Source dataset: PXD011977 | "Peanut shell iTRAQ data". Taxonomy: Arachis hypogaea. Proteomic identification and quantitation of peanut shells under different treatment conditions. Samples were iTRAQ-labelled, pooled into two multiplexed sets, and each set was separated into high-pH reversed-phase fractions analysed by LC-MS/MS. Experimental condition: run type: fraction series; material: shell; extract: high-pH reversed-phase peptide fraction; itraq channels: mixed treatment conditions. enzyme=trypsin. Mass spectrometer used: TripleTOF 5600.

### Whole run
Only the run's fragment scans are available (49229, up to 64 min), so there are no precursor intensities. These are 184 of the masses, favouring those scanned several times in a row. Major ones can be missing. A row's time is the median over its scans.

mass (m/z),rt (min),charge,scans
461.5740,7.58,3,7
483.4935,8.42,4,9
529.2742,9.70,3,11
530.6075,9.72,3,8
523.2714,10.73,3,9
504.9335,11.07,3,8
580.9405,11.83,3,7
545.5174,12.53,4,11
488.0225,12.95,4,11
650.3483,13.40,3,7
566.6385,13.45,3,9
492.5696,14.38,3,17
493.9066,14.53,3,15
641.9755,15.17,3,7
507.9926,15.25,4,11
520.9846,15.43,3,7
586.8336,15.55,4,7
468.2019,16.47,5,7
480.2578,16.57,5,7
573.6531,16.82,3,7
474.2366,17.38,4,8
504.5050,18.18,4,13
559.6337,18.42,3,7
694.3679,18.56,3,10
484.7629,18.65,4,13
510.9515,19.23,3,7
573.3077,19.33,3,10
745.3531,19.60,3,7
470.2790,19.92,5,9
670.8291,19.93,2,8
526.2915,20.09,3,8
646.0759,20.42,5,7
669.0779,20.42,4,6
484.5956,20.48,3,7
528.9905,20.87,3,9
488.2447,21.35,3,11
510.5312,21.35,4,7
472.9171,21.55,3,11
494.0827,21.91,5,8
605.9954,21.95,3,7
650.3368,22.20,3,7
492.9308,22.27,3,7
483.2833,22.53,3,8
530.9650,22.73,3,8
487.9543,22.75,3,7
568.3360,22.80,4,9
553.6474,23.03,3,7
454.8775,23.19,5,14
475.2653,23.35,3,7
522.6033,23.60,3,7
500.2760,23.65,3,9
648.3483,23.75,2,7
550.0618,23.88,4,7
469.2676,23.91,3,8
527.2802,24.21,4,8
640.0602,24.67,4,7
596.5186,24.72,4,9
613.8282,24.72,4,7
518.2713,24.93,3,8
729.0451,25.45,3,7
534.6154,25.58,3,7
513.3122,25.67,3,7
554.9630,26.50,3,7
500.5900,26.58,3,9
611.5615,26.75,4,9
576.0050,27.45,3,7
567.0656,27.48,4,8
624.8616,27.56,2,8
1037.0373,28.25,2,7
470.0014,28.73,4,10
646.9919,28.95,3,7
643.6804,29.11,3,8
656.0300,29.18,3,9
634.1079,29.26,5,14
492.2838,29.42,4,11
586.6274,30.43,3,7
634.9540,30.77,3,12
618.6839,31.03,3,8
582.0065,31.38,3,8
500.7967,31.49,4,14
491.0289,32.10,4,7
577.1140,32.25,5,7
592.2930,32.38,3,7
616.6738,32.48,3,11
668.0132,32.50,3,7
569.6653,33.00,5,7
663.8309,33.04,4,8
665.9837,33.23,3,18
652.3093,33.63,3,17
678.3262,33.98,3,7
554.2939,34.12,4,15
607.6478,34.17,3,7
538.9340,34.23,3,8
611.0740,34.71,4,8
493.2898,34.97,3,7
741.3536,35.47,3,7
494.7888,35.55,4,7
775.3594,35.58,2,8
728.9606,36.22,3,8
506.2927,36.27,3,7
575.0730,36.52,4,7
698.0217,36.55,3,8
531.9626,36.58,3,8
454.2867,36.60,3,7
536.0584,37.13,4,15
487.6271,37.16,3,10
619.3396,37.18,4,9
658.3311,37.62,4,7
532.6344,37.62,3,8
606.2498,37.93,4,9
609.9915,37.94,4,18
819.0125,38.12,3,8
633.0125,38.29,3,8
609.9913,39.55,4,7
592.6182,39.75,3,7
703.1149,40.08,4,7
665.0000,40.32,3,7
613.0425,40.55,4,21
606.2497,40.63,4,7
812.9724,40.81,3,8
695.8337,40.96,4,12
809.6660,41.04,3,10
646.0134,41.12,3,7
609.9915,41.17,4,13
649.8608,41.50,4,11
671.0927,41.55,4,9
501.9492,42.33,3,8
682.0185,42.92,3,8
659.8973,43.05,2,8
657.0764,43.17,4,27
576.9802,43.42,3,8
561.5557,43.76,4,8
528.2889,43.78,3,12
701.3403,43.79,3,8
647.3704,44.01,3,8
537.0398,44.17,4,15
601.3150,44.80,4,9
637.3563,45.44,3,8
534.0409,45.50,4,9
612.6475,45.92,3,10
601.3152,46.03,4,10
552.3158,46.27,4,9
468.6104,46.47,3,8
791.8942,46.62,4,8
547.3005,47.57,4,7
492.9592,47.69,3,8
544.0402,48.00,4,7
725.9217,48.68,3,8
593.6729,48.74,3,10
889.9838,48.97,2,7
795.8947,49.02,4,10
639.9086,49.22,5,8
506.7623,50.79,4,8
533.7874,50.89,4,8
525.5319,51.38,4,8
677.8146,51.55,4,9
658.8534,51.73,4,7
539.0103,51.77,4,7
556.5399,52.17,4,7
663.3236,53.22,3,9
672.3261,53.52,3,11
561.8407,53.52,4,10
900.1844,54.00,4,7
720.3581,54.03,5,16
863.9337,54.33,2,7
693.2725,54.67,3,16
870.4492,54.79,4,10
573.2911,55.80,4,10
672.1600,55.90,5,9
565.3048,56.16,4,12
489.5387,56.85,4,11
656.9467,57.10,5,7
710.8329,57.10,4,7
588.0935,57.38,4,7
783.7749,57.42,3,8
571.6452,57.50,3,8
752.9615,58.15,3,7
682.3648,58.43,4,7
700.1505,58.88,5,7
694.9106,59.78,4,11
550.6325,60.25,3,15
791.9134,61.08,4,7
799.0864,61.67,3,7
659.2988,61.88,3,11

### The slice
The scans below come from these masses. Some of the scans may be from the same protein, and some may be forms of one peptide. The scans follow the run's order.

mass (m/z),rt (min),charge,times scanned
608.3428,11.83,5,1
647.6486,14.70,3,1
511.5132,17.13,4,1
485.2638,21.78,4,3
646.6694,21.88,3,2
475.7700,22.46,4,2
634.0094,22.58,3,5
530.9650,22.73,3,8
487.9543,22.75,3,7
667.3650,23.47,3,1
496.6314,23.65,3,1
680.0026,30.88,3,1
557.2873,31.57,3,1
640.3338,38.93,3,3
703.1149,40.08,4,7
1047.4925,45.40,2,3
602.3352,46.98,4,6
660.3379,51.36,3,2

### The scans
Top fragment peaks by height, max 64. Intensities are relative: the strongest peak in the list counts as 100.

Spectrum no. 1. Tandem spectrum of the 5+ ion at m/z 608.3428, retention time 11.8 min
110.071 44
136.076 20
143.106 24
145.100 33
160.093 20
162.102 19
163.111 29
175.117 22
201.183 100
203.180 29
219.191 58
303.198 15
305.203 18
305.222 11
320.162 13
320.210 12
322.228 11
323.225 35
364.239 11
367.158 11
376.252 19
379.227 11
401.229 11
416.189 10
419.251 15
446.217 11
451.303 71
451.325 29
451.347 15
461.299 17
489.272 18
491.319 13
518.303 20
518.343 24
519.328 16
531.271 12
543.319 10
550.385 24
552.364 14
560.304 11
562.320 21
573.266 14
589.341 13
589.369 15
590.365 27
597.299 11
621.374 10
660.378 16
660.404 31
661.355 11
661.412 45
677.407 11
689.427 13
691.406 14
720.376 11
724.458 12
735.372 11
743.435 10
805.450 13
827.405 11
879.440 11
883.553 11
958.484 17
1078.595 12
Annotation: no assignments
Candidates: unknown

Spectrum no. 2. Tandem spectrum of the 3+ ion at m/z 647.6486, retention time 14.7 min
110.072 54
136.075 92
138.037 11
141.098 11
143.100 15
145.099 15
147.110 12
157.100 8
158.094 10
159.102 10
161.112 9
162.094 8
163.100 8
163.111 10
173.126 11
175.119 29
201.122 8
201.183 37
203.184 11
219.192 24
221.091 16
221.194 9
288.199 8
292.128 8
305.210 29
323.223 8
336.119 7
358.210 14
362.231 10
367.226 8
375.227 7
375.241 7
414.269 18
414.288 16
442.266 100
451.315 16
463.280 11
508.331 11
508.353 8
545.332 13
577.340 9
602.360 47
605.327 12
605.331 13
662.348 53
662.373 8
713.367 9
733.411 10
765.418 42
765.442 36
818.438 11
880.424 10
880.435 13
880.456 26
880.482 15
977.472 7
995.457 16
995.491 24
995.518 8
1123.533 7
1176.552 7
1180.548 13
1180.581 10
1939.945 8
Annotation: y1 +R = 175.119, y2 +L = 288.199, y3 +S = 375.241, y5 +AV = 545.332, y6 +G = 602.360, y7 +Y = 765.418, y8 +D = 880.456, y9 +N[Deamidated] = 995.491, y10 +Q = 1123.533, y11 +G = 1180.548, b1 +[iTRAQ8plex]-H = 442.266, b2 +Y = 605.331, b3 +G = 662.348, b5 +VG = 818.438, b8 +QN[Deamidated]D = 1176.552, y1-NH3 = 158.094, y3-NH3 = 358.210, y9-H2O = 977.472, a1 = 414.269, a2 = 577.340, SL-CO internal = 173.126, SL internal = 201.122, YG internal = 221.091, YGA internal = 292.128, DYG internal = 336.119, imm. H = 110.072, imm. Y = 136.075, tag ion = 305.210
Candidates: {"[iTRAQ8plex]-HYGVGQN[Deamidated]DYGAVSLR": "95%"}

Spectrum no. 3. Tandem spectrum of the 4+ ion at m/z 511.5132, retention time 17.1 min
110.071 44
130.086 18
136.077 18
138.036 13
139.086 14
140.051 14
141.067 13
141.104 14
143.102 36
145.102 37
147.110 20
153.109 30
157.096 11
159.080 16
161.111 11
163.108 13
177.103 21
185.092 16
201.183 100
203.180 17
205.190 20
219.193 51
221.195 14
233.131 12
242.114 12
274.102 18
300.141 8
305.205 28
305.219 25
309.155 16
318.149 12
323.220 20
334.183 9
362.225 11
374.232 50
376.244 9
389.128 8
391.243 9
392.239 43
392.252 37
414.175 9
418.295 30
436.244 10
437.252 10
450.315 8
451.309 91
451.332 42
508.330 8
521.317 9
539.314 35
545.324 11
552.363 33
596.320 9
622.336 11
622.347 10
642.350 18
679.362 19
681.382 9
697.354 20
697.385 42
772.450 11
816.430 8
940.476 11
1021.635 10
Annotation: y1 +K[iTRAQ8plex] = 451.309, y2 +T = 552.363, y6 = 940.476, b1 +[iTRAQ8plex]-S = 392.239, b2 +F = 539.314, b4 +TG = 697.385, b2-H2O = 521.317, b3-H2O = 622.347, b4-H2O = 679.362, TGD internal = 274.102, TGDD internal = 389.128, tag ion = 305.205
Candidates: {"[iTRAQ8plex]-SFTGFGTTGDDTTK[iTRAQ8plex]": "90%"}

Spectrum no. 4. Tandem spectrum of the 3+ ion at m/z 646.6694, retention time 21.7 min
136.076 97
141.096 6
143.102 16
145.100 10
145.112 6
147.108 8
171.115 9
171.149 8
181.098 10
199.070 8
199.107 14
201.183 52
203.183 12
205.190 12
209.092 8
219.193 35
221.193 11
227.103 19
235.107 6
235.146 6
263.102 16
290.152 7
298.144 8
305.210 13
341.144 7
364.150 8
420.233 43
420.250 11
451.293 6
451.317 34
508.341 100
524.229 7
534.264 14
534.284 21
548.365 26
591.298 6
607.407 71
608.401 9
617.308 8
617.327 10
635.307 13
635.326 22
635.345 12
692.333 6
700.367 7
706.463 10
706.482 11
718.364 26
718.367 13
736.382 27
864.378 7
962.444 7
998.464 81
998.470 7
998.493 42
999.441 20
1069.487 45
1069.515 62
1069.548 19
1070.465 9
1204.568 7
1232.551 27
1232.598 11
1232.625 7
Annotation: y1 +K[iTRAQ8plex] = 451.317, y2 +G = 508.341, y3 +V = 607.407, y4 +V = 706.482, b1 +[iTRAQ8plex]-D = 420.233, b2 +N = 534.284, b3 +T = 635.326, b4 +T = 736.382, b6 +FD = 998.470, b7 +A = 1069.515, b8 +Y = 1232.551, b3-H2O = 617.327, b4-H2O = 718.367, a8 = 1204.568, AY internal = 235.107, FD internal = 263.102, TFD internal = 364.150, imm. Y = 136.076, tag ion = 305.210, y3+i = 608.401
Candidates: {"[iTRAQ8plex]-DNTTFDAYVVGK[iTRAQ8plex]": "99%"}

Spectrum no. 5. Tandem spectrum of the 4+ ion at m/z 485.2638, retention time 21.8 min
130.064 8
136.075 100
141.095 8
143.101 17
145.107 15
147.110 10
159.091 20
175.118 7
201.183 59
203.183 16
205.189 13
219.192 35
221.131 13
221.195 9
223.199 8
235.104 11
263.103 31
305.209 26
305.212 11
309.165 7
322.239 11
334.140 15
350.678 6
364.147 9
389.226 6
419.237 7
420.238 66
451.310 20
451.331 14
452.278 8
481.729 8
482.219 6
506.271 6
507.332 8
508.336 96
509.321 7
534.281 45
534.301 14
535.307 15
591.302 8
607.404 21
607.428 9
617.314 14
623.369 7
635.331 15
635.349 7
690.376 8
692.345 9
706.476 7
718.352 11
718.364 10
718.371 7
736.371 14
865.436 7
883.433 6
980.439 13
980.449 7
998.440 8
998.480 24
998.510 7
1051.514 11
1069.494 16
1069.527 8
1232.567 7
The same neutral mass as scan 4, at another charge and at about the same time. Recurring here: that scan's b4, b6, b7, b8, y1, y2, y3 and y4.
Annotation: y1 +K[iTRAQ8plex] = 451.310, y2 +G = 508.336, y3 +V = 607.404, y4 +V = 706.476, b1 +[iTRAQ8plex]-D = 420.238, b2 +N = 534.281, b3 +T = 635.331, b4 +T = 736.371, b5 +F = 883.433, b6 +D = 998.480, b7 +A = 1069.494, b8 +Y = 1232.567, b3-H2O = 617.314, b4-H2O = 718.371, b5-H2O = 865.436, b6-H2O = 980.449, b7-H2O = 1051.514, a2 = 506.271, AY internal = 235.104, FD internal = 263.103, FDA internal = 334.140, TFD internal = 364.147, imm. Y = 136.075, tag ion = 305.212
Candidates: {"[iTRAQ8plex]-DNTTFDAYVVGK[iTRAQ8plex]": "99%"}

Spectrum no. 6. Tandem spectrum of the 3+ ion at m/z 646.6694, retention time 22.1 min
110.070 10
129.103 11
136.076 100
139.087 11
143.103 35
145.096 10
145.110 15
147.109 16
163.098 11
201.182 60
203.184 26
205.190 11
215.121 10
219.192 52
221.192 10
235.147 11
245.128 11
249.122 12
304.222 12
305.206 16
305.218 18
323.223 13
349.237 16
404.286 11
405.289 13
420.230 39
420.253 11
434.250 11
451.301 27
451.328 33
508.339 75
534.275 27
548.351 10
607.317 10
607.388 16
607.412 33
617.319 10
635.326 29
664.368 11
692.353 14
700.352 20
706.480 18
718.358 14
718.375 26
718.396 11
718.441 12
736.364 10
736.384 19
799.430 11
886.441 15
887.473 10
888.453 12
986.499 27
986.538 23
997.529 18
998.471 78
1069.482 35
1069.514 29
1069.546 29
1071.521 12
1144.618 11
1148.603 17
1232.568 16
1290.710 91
Same precursor as scan 4 and at about the same time. The peaks in common include scan 4's b4, b6, b7, b8, y1, y2, y3 and y4.
Annotation: y1 +K[iTRAQ8plex] = 451.328, y2 +G = 508.339, y3 +V = 607.412, y4 +V = 706.480, b1 +[iTRAQ8plex]-D = 420.230, b2 +N = 534.275, b3 +T = 635.326, b4 +T = 736.384, b6 +FD = 998.471, b7 +A = 1069.514, b8 +Y = 1232.568, b3-H2O = 617.319, b4-H2O = 718.375, a3 = 607.317, imm. Y = 136.076, tag ion = 305.218
Candidates: {"[iTRAQ8plex]-DNTTFDAYVVGK[iTRAQ8plex]": "99%"}

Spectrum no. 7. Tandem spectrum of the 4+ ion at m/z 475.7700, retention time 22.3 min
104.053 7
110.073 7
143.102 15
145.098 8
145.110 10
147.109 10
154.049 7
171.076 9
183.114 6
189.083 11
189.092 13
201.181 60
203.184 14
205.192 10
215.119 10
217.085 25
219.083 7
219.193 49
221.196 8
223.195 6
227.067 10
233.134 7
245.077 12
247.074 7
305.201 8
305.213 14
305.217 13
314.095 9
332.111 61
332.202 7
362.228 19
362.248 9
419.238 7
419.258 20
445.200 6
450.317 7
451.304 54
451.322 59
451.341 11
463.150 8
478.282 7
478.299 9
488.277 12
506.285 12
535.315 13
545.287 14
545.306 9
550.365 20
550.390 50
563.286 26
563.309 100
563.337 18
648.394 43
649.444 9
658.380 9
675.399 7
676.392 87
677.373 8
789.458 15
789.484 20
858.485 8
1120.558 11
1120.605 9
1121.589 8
Annotation: y1 +K[iTRAQ8plex] = 451.322, y2 +V = 550.390, y3 +V = 649.444, b1 +[iTRAQ8plex]-G = 362.228, b2 +G = 419.258, b3 +S = 506.285, b4 +G = 563.309, b5 +L = 676.392, b6 +I = 789.484, b9 +SED = 1120.558, b3-H2O = 488.277, b4-H2O = 545.306, b5-H2O = 658.380, b7-H2O = 858.485, a3 = 478.299, a4 = 535.315, a5 = 648.394, SED-H2O internal = 314.095, SED internal = 332.111, SEDM internal = 463.150, imm. M = 104.053, tag ion = 305.213
Candidates: {"[iTRAQ8plex]-GGSGLISEDMVVK[iTRAQ8plex]": "99%"}

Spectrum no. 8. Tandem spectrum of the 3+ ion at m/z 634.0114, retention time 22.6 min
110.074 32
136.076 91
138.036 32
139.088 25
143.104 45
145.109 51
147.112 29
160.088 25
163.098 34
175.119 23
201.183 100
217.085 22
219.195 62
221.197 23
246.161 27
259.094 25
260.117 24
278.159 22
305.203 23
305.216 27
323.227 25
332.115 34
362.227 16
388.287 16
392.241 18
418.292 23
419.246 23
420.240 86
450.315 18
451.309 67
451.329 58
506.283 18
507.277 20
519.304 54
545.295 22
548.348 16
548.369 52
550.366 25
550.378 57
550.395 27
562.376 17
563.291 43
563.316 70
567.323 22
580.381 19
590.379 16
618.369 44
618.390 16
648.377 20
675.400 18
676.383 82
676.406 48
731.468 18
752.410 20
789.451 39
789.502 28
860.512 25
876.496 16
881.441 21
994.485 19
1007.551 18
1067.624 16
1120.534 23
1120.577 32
The same neutral mass as scan 7, at another charge and at about the same time. The peaks in common include that scan's b1, b3, b4, b5, b6, b9 and y2.
Annotation: y1 +K[iTRAQ8plex] = 451.309, y2 +V = 550.395, b1 +[iTRAQ8plex]-G = 362.227, b2 +G = 419.246, b3 +S = 506.283, b4 +G = 563.316, b5 +L = 676.383, b6 +I = 789.502, b7 +S = 876.496, b9 +ED = 1120.577, y6-NH3 = 1007.551, b4-H2O = 545.295
Candidates: {"[iTRAQ8plex]-GGSGLISEDMVVK[iTRAQ8plex]": "99%"}

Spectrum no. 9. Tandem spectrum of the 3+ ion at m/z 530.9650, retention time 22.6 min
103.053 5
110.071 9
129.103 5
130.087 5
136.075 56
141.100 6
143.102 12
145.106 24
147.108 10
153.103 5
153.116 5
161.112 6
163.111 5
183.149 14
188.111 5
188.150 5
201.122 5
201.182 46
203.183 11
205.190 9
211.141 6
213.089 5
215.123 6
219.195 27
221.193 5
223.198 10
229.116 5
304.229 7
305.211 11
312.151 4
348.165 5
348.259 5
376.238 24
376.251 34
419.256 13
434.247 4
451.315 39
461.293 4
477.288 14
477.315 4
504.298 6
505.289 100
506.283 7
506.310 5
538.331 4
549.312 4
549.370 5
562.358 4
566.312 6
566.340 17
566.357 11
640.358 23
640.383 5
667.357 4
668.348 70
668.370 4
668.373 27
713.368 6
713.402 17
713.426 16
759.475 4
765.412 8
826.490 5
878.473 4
Annotation: y1 +K[iTRAQ8plex] = 451.315, y2 +D = 566.340, y3 +F = 713.402, y4 +I = 826.490, b1 +[iTRAQ8plex]-A = 376.251, b2 +E = 505.289, b3 +Y = 668.348, b4 +P = 765.412, b5 +I = 878.473, y2-NH3 = 549.312, a1 = 348.259, a2 = 477.288, a3 = 640.358, PI-CO internal = 183.149, PI internal = 211.141, imm. Y = 136.075, tag ion = 305.211
Candidates: {"[iTRAQ8plex]-AEYPIFDK[iTRAQ8plex]": "99%"}

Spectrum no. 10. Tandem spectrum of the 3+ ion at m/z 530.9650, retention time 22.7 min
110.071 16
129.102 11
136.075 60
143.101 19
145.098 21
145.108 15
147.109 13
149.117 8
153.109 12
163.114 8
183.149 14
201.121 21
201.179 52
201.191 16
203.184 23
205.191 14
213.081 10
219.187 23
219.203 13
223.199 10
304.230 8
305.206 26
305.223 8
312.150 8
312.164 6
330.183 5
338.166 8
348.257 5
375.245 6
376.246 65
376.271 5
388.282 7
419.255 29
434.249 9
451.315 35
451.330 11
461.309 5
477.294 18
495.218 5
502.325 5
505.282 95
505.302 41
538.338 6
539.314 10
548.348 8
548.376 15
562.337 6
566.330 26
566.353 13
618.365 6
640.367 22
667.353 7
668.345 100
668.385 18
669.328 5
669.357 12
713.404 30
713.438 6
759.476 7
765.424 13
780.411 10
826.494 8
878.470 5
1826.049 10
Same precursor as scan 9 and at about the same time. The peaks in common include scan 9's b2, b3, b4, b5, y1, y2, y3 and y4.
Annotation: y1 +K[iTRAQ8plex] = 451.315, y2 +D = 566.353, y3 +F = 713.404, y4 +I = 826.494, b1 +[iTRAQ8plex]-A = 376.246, b2 +E = 505.302, b3 +Y = 668.345, b4 +P = 765.424, b5 +I = 878.470, y2-H2O = 548.348, a1 = 348.257, a2 = 477.294, a3 = 640.367, imm. Y = 136.075, tag ion = 305.206, b3+i = 669.357
Candidates: {"[iTRAQ8plex]-AEYPIFDK[iTRAQ8plex]": "99%"}

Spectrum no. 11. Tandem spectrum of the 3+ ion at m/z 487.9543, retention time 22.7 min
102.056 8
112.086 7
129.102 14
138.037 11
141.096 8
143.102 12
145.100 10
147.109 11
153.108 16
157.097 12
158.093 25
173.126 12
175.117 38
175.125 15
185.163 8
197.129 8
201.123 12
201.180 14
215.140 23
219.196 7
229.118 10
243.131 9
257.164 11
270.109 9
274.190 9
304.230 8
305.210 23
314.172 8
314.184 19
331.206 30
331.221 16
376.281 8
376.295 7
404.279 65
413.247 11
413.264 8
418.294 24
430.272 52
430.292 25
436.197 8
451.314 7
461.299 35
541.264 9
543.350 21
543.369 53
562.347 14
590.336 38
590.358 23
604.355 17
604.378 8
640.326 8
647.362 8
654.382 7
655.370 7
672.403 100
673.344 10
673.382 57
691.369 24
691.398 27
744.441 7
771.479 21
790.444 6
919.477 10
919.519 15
Annotation: y1 +R = 175.117, y2 +V = 274.190, y3 +G = 331.206, y4 +V = 430.272, y5 +I = 543.369, y6 +E = 672.403, y7 +V = 771.479, b1 +[iTRAQ8plex]-V = 404.279, b2 +G = 461.299, b3 +E = 590.336, b4 +T = 691.398, b5 +V = 790.444, b6 +E = 919.519, y1-NH3 = 158.093, y2-NH3 = 257.164, y3-NH3 = 314.184, y4-NH3 = 413.247, y6-H2O = 654.382, y6-NH3 = 655.370, b4-H2O = 673.382, a1 = 376.281, a3 = 562.347, VG-CO internal = 129.102, VG internal = 157.097, TV-CO internal = 173.126, TV internal = 201.123, EI-CO internal = 215.140, VE internal = 229.118, EI internal = 243.131, imm. E = 102.056, imm. R-NH3 = 112.086, tag ion = 305.210
Candidates: {"[iTRAQ8plex]-VGETVEIVGVR": "99%"}

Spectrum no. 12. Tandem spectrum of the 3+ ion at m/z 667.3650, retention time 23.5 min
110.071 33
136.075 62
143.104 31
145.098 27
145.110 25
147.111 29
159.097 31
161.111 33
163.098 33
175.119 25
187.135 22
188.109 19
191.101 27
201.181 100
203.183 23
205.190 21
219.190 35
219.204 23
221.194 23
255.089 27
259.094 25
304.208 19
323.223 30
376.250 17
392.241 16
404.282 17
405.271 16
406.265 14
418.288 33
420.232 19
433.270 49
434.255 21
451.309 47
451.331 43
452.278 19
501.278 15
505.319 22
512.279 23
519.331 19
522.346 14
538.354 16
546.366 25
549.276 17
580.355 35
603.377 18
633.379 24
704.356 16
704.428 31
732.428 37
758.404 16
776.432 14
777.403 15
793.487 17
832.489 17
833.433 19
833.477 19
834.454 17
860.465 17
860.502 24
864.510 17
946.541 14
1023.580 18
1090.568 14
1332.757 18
Annotation: y1 +K[iTRAQ8plex] = 451.309, y2 +E = 580.355, y4 +NV = 793.487, y5 +A = 864.510, b1 +[iTRAQ8plex]-Q = 433.270, b2 +I = 546.366, b3 +G = 603.377, b4 +E = 732.428, b5 +Q = 860.465, b6 +Y = 1023.580, y4-NH3 = 776.432, a1 = 405.271, a4 = 704.428, a5 = 832.489, imm. Y = 136.075
Candidates: {"[iTRAQ8plex]-QIGEQYLANVEK[iTRAQ8plex]": "99%"}

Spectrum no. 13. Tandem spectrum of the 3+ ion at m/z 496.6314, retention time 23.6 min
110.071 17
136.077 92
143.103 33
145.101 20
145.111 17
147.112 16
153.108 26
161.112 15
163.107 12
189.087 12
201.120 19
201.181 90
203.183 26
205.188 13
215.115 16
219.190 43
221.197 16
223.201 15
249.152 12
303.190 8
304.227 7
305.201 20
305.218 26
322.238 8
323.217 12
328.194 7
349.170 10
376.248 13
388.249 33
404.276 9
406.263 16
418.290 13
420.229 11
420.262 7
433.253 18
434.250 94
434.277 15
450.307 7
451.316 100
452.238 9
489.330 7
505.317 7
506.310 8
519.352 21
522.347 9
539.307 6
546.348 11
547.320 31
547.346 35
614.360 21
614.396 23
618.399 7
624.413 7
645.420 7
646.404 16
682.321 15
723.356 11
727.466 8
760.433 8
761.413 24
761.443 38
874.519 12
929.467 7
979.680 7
Annotation: y1 +K[iTRAQ8plex] = 451.316, y2 +Y = 614.396, y3 +L = 727.466, b1 +[iTRAQ8plex]-E = 434.250, b2 +L = 547.346, b3 +V = 646.404, b4 +D = 761.443, b5 +L = 874.519, y1-NH3 = 434.277, a1 = 406.263, a2 = 519.352, a3 = 618.399, imm. Y = 136.077, tag ion = 305.218
Candidates: {"[iTRAQ8plex]-ELVDLYK[iTRAQ8plex]": "99%"}

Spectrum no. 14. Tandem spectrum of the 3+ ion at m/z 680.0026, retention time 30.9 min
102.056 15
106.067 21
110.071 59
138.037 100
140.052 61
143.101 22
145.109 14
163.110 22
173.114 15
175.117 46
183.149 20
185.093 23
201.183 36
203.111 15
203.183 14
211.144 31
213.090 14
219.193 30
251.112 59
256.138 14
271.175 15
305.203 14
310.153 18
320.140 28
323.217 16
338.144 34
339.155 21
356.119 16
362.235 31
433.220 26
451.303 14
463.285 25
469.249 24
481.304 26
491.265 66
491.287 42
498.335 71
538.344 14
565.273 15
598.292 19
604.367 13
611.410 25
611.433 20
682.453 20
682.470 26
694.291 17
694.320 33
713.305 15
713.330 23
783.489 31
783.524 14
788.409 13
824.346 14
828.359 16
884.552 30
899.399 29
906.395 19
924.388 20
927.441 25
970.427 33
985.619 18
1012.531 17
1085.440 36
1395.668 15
Annotation: y1 +R = 175.117, y4 +PLL = 498.335, y5 +I = 611.433, y6 +A = 682.453, y7 +T = 783.524, y8 +T = 884.552, y9 +T = 985.619, b2 +[Acetyl]-AH = 251.112, b3 +S = 338.144, b5 +IN = 565.273, b6 +E = 694.320, b8 +ET = 924.388, y2-NH3 = 271.175, y4-NH3 = 481.304, b3-H2O = 320.140, b4-H2O = 433.220, b6-NH3^2 = 339.155, b8-H2O = 906.395, a3 = 310.153, imm. E = 102.056, imm. H = 110.071
Candidates: {"[Acetyl]-AHSINEETETTTAIPLLR": "99%"}

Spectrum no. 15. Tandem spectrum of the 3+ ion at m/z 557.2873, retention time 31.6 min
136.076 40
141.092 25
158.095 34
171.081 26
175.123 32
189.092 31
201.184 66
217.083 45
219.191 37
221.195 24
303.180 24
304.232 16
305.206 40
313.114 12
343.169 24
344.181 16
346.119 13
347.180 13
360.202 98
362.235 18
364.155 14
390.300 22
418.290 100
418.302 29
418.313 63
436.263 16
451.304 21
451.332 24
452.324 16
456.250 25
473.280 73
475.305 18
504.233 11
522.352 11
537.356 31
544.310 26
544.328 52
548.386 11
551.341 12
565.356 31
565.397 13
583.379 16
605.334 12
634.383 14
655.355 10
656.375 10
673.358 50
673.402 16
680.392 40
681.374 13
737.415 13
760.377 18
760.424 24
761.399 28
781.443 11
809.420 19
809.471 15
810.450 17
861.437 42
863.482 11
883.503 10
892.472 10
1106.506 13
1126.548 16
Annotation: y1 +R = 175.123, y3 +GA = 303.180, y4 +G = 360.202, y5 +L = 473.280, y6 +A = 544.328, y7 +E = 673.358, y8 +S = 760.377, y9 +T = 861.437, b1 +[iTRAQ8plex]-L = 418.302, b2 +F = 565.356, b3 +N[Deamidated] = 680.392, b4 +E = 809.420, b7 +TSE = 1126.548, y1-NH3 = 158.095, y4-NH3 = 343.169, y5-NH3 = 456.250, y7-H2O = 655.355, b5-H2O = 892.472, a1 = 390.300, a2 = 537.356, a4 = 781.443, SE internal = 217.083, N[Deamidated]ET internal = 346.119, tag ion = 305.206
Candidates: {"[iTRAQ8plex]-LFN[Deamidated]ETSEALGGAR": "99%"}

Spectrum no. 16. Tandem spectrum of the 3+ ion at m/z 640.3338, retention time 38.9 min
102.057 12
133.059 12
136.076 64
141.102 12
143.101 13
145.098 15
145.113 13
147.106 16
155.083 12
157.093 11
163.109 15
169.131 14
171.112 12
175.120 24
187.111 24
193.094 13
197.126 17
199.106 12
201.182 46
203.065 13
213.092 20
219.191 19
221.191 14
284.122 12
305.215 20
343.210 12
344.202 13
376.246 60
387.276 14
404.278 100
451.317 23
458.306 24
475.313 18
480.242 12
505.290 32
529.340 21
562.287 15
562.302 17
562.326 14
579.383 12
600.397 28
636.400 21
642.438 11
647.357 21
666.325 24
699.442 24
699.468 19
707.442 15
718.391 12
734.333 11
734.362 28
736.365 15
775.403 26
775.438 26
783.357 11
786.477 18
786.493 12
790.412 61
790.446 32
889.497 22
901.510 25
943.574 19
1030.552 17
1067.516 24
Annotation: y1 +R = 175.120, y3 +LV = 387.276, y4 +A = 458.306, y5 +A = 529.340, y6 +L = 642.438, y7 +G = 699.442, y8 +S = 786.477, y9 +D = 901.510, y10 +E = 1030.552, b1 +[iTRAQ8plex]-A = 376.246, b2 +E = 505.290, b3 +G = 562.326, b5 +LD = 790.412, b6 +V = 889.497, imm. E = 102.057, tag ion = 305.215
Candidates: {"[iTRAQ8plex]-AEGLDVEDSGLAALVR": "99%"}

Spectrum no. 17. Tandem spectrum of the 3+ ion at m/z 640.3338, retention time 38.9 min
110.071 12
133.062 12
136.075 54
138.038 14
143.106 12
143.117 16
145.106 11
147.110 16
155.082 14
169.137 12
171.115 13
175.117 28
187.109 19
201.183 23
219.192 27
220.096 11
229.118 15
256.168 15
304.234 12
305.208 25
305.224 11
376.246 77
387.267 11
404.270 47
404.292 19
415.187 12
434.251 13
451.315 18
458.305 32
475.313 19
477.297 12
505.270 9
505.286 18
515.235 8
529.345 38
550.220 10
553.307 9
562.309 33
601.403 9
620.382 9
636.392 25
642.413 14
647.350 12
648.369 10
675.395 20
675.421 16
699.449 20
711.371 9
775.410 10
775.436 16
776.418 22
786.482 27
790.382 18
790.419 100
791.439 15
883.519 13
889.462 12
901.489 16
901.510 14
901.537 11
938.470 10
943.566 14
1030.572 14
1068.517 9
The same precursor as scan 16 and at about the same time. Shared peaks include that scan's y1, y3, y4, y5, y7, y8, y9 and y10.
Annotation: y1 +R = 175.117, y3 +LV = 387.267, y4 +A = 458.305, y5 +A = 529.345, y6 +L = 642.413, y7 +G = 699.449, y8 +S = 786.482, y9 +D = 901.510, y10 +E = 1030.572, b1 +[iTRAQ8plex]-A = 376.246, b2 +E = 505.286, b3 +G = 562.309, b4 +L = 675.395, b5 +D = 790.419, b6 +V = 889.462, y9-H2O = 883.519, a2 = 477.297, LAA internal = 256.168, tag ion = 305.208
Candidates: {"[iTRAQ8plex]-AEGLDVEDSGLAALVR": "99%"}

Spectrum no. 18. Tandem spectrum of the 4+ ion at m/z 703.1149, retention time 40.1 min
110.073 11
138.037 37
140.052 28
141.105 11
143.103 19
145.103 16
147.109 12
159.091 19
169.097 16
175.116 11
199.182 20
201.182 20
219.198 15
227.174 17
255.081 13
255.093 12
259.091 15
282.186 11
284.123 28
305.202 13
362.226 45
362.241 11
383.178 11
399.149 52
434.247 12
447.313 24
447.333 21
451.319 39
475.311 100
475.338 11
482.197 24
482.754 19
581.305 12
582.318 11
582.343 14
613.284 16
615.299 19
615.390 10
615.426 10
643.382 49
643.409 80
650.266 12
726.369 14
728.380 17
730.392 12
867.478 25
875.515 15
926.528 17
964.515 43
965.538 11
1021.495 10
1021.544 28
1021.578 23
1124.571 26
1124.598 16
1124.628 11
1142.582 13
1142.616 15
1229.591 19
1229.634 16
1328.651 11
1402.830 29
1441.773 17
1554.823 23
Annotation: y1 +K[iTRAQ8plex] = 451.319, y8 = 1229.591, y8^2 = 615.299, y9 +V = 1328.651, y10 +L = 1441.773, y11 +I = 1554.823, b1 +[iTRAQ8plex]-G = 362.241, b2 +L = 475.311, b4 +PA = 643.409, b7 +PAD = 926.528, b9 +DT = 1142.616, b9-H2O = 1124.598, a2 = 447.333, a4 = 615.426, LPA internal = 282.186, PAD internal = 284.123, PADDTL internal = 613.284
Candidates: {"[iTRAQ8plex]-GLPAPADDTLILVC[Carbamidomethyl]GPPGM[Oxidation]M[Dioxidation]K[iTRAQ8plex]": "65%"}

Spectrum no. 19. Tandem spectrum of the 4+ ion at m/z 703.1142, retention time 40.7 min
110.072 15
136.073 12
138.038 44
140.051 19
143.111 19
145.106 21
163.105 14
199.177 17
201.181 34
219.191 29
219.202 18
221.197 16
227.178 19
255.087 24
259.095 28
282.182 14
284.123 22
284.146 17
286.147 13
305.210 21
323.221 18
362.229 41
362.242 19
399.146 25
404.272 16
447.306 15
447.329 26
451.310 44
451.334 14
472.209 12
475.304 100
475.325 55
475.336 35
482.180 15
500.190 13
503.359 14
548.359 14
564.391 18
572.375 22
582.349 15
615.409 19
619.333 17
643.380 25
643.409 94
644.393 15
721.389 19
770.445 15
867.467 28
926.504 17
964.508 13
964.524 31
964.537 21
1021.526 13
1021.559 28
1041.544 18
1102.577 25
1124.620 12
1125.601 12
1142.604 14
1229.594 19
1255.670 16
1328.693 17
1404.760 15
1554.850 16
Annotation: y1 +K[iTRAQ8plex] = 451.310, y8 = 1229.594, y10^2 +LV = 721.389, y11 +I = 1554.850, b1 +[iTRAQ8plex]-G = 362.229, b2 +L = 475.325, b3 +P = 572.375, b4 +A = 643.409, b7 +PAD = 926.504, b8 +D = 1041.544, b9 +T = 1142.604, b10 +L = 1255.670, b9-H2O = 1124.620, a2 = 447.329, a4 = 615.409, LPA internal = 282.182, PAD internal = 284.123, PADD internal = 399.146, tag ion = 305.210
Candidates: {"[iTRAQ8plex]-GLPAPADDTLILVC[Carbamidomethyl]GPPGM[Oxidation]M[Dioxidation]K[iTRAQ8plex]": "50%"}

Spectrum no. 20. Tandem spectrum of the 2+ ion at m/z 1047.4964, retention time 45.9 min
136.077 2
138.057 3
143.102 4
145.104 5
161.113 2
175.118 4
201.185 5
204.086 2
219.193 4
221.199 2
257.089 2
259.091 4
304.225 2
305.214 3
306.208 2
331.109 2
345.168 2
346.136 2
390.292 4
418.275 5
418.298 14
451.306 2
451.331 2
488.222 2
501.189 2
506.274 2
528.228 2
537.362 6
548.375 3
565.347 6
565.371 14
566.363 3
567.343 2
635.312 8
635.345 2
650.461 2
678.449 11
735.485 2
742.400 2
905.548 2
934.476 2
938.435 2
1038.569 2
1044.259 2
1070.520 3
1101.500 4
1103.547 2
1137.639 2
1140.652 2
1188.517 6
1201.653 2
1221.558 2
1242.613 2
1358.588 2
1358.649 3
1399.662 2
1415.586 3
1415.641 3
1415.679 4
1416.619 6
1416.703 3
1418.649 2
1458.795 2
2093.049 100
Annotation: no assignments
Candidates: unidentified

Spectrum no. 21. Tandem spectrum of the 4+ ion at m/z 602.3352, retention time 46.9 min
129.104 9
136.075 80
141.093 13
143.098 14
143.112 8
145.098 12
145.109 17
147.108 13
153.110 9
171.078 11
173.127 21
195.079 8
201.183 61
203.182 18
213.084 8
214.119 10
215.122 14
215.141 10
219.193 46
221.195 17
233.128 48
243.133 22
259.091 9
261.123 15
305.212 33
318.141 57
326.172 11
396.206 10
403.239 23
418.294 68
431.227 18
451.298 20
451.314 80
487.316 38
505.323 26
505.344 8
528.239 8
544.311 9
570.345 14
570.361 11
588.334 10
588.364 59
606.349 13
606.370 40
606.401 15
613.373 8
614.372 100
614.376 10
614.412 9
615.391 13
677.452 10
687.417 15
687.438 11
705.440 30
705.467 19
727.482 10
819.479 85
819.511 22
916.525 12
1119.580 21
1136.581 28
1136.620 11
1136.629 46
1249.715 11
Annotation: y1 +K[iTRAQ8plex] = 451.314, y2 +Y = 614.376, b1 +[iTRAQ8plex]-I = 418.294, b2 +S = 505.323, b3 +T = 606.370, b4 +V = 705.440, b5 +N = 819.479, b6 +P = 916.525, b8 +YG = 1136.629, b9 +I = 1249.715, b2-H2O = 487.316, b3-H2O = 588.364, b4-H2O = 687.438, b8-NH3 = 1119.580, a4 = 677.452, VN internal = 214.119, LE-CO internal = 215.141, PY-CO internal = 233.128, LE internal = 243.133, PY internal = 261.123, PYG internal = 318.141, PYGI internal = 431.227, PYGIL internal = 544.311, imm. Y = 136.075, tag ion = 305.212
Candidates: {"[iTRAQ8plex]-ISTVNPYGILETSIYK[iTRAQ8plex]": "99%"}

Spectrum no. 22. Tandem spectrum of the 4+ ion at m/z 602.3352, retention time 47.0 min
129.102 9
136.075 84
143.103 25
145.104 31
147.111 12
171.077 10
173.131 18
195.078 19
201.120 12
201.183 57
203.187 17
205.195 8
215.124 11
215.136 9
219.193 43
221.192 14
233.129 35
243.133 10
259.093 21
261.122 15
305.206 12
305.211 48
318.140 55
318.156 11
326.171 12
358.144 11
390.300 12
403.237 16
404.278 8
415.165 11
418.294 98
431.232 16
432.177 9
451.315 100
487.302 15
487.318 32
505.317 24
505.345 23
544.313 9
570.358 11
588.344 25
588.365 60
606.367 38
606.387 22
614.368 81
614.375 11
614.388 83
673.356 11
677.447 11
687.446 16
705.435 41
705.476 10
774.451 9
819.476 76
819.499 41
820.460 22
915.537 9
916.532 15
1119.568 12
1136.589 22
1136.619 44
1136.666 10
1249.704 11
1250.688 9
The same precursor as scan 21 and at about the same time. Shared peaks include scan 21's b3, b4, b5, b6, b8, b9, y1 and y2.
Annotation: y1 +K[iTRAQ8plex] = 451.315, y2 +Y = 614.375, y5 +TSI = 915.537, b1 +[iTRAQ8plex]-I = 418.294, b2 +S = 505.317, b3 +T = 606.367, b4 +V = 705.435, b5 +N = 819.476, b6 +P = 916.532, b8 +YG = 1136.619, b9 +I = 1249.704, b2-H2O = 487.318, b3-H2O = 588.365, b8-NH3 = 1119.568, a1 = 390.300, a4 = 677.447, PYG internal = 318.140, PYGI internal = 431.232, NPYG internal = 432.177, PYGIL internal = 544.313, PYGILE internal = 673.356, imm. Y = 136.075, tag ion = 305.211, b9+i = 1250.688
Candidates: {"[iTRAQ8plex]-ISTVNPYGILETSIYK[iTRAQ8plex]": "99%"}

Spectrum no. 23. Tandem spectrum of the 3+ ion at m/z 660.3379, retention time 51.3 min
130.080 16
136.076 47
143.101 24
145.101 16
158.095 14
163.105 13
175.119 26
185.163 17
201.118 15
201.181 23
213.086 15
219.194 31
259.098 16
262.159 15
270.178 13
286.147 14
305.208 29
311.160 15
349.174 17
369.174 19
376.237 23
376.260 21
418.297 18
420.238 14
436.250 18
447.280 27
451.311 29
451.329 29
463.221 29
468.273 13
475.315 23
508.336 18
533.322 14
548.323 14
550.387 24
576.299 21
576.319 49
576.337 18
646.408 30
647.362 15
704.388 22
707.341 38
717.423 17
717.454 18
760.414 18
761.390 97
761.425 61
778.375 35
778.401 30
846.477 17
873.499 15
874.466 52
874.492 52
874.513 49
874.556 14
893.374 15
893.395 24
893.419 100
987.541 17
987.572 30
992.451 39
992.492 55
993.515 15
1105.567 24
Annotation: y1 +R = 175.119, y2 +S = 262.159, y3 +S = 349.174, y4 +N = 463.221, y5 +I = 576.319, y6 +M = 707.341, y7 +A = 778.375, y8 +D = 893.419, y9 +V = 992.492, y10 +L = 1105.567, b1 +[iTRAQ8plex]-A = 376.260, b2 +A = 447.280, b3 +E = 576.337, b4 +A = 647.362, b5 +G = 704.388, b6 +G = 761.425, b7 +L = 874.492, b8 +L = 987.572, y1-NH3 = 158.095, y7-NH3 = 761.390, a3 = 548.323, tag ion = 305.208
Candidates: {"[iTRAQ8plex]-AAEAGGLLVDAMINSSR": "99%"}

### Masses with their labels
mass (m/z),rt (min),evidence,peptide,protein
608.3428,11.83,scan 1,not assigned,-
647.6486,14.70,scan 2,[iTRAQ8plex]-HYGVGQN[Deamidated]DYGAVSLR,Sec16 Sec23-binding domain-containing protein (A0A445E1Z9)
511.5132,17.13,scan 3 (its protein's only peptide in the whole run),[iTRAQ8plex]-SFTGFGTTGDDTTK[iTRAQ8plex],chitinase (A0A445EU47) (rests on one peptide)
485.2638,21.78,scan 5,[iTRAQ8plex]-DNTTFDAYVVGK[iTRAQ8plex],Dienelactone hydrolase domain-containing protein (A0A445A5Z7)
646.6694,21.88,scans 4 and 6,[iTRAQ8plex]-DNTTFDAYVVGK[iTRAQ8plex],Dienelactone hydrolase domain-containing protein (A0A445A5Z7)
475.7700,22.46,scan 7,[iTRAQ8plex]-GGSGLISEDMVVK[iTRAQ8plex],NADH-cytochrome b5 reductase (A0A444WXE2)
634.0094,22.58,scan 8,[iTRAQ8plex]-GGSGLISEDMVVK[iTRAQ8plex],NADH-cytochrome b5 reductase (A0A444WXE2)
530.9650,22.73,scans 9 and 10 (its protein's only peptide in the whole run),[iTRAQ8plex]-AEYPIFDK[iTRAQ8plex],Glutathione peroxidase (A0A444ZYV6) (rests on one peptide)
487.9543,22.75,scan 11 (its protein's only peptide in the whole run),[iTRAQ8plex]-VGETVEIVGVR,Elongation factor Tu (A0A445EQE1) (rests on one peptide)
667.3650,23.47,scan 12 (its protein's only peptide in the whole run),[iTRAQ8plex]-QIGEQYLANVEK[iTRAQ8plex],Pinin/SDK/MemA protein domain-containing protein (A0A444ZTA1) (rests on one peptide)
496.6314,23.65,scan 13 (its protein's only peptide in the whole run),[iTRAQ8plex]-ELVDLYK[iTRAQ8plex],glutathione transferase (A0A445EDT6) (rests on one peptide)
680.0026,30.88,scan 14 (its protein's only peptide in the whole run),[Acetyl]-AHSINEETETTTAIPLLR,Molybdate transporter (A0A445BQB1) (rests on one peptide)
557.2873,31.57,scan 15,[iTRAQ8plex]-LFN[Deamidated]ETSEALGGAR,Sec16 Sec23-binding domain-containing protein (A0A445E1Z9)
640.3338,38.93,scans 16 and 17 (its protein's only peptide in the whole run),[iTRAQ8plex]-AEGLDVEDSGLAALVR,AAA+ ATPase domain-containing protein (A0A444WQ76) (rests on one peptide)
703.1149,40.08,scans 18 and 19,[iTRAQ8plex]-GLPAPADDTLILVC[Carbamidomethyl]GPPGM[Oxidation]M[Dioxidation]K[iTRAQ8plex] (uncertain),"NADH-cytochrome b5 reductase (A0A444WXE2), if the peptide is right"
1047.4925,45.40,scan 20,not assigned,-
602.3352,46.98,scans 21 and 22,[iTRAQ8plex]-ISTVNPYGILETSIYK[iTRAQ8plex],Peptidase A1 domain-containing protein (A0A445BI98)
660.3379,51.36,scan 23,[iTRAQ8plex]-AAEAGGLLVDAMINSSR,Pantothenate kinase 2 (A0A444X7N7)

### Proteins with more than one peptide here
- Scans 2 and 15: 2 peptides of Sec16 Sec23-binding domain-containing protein (Ahy_A03g016018, A0A445E1Z9). These scans cover residues 341-355 and 1019-1031 of its 1117 residues.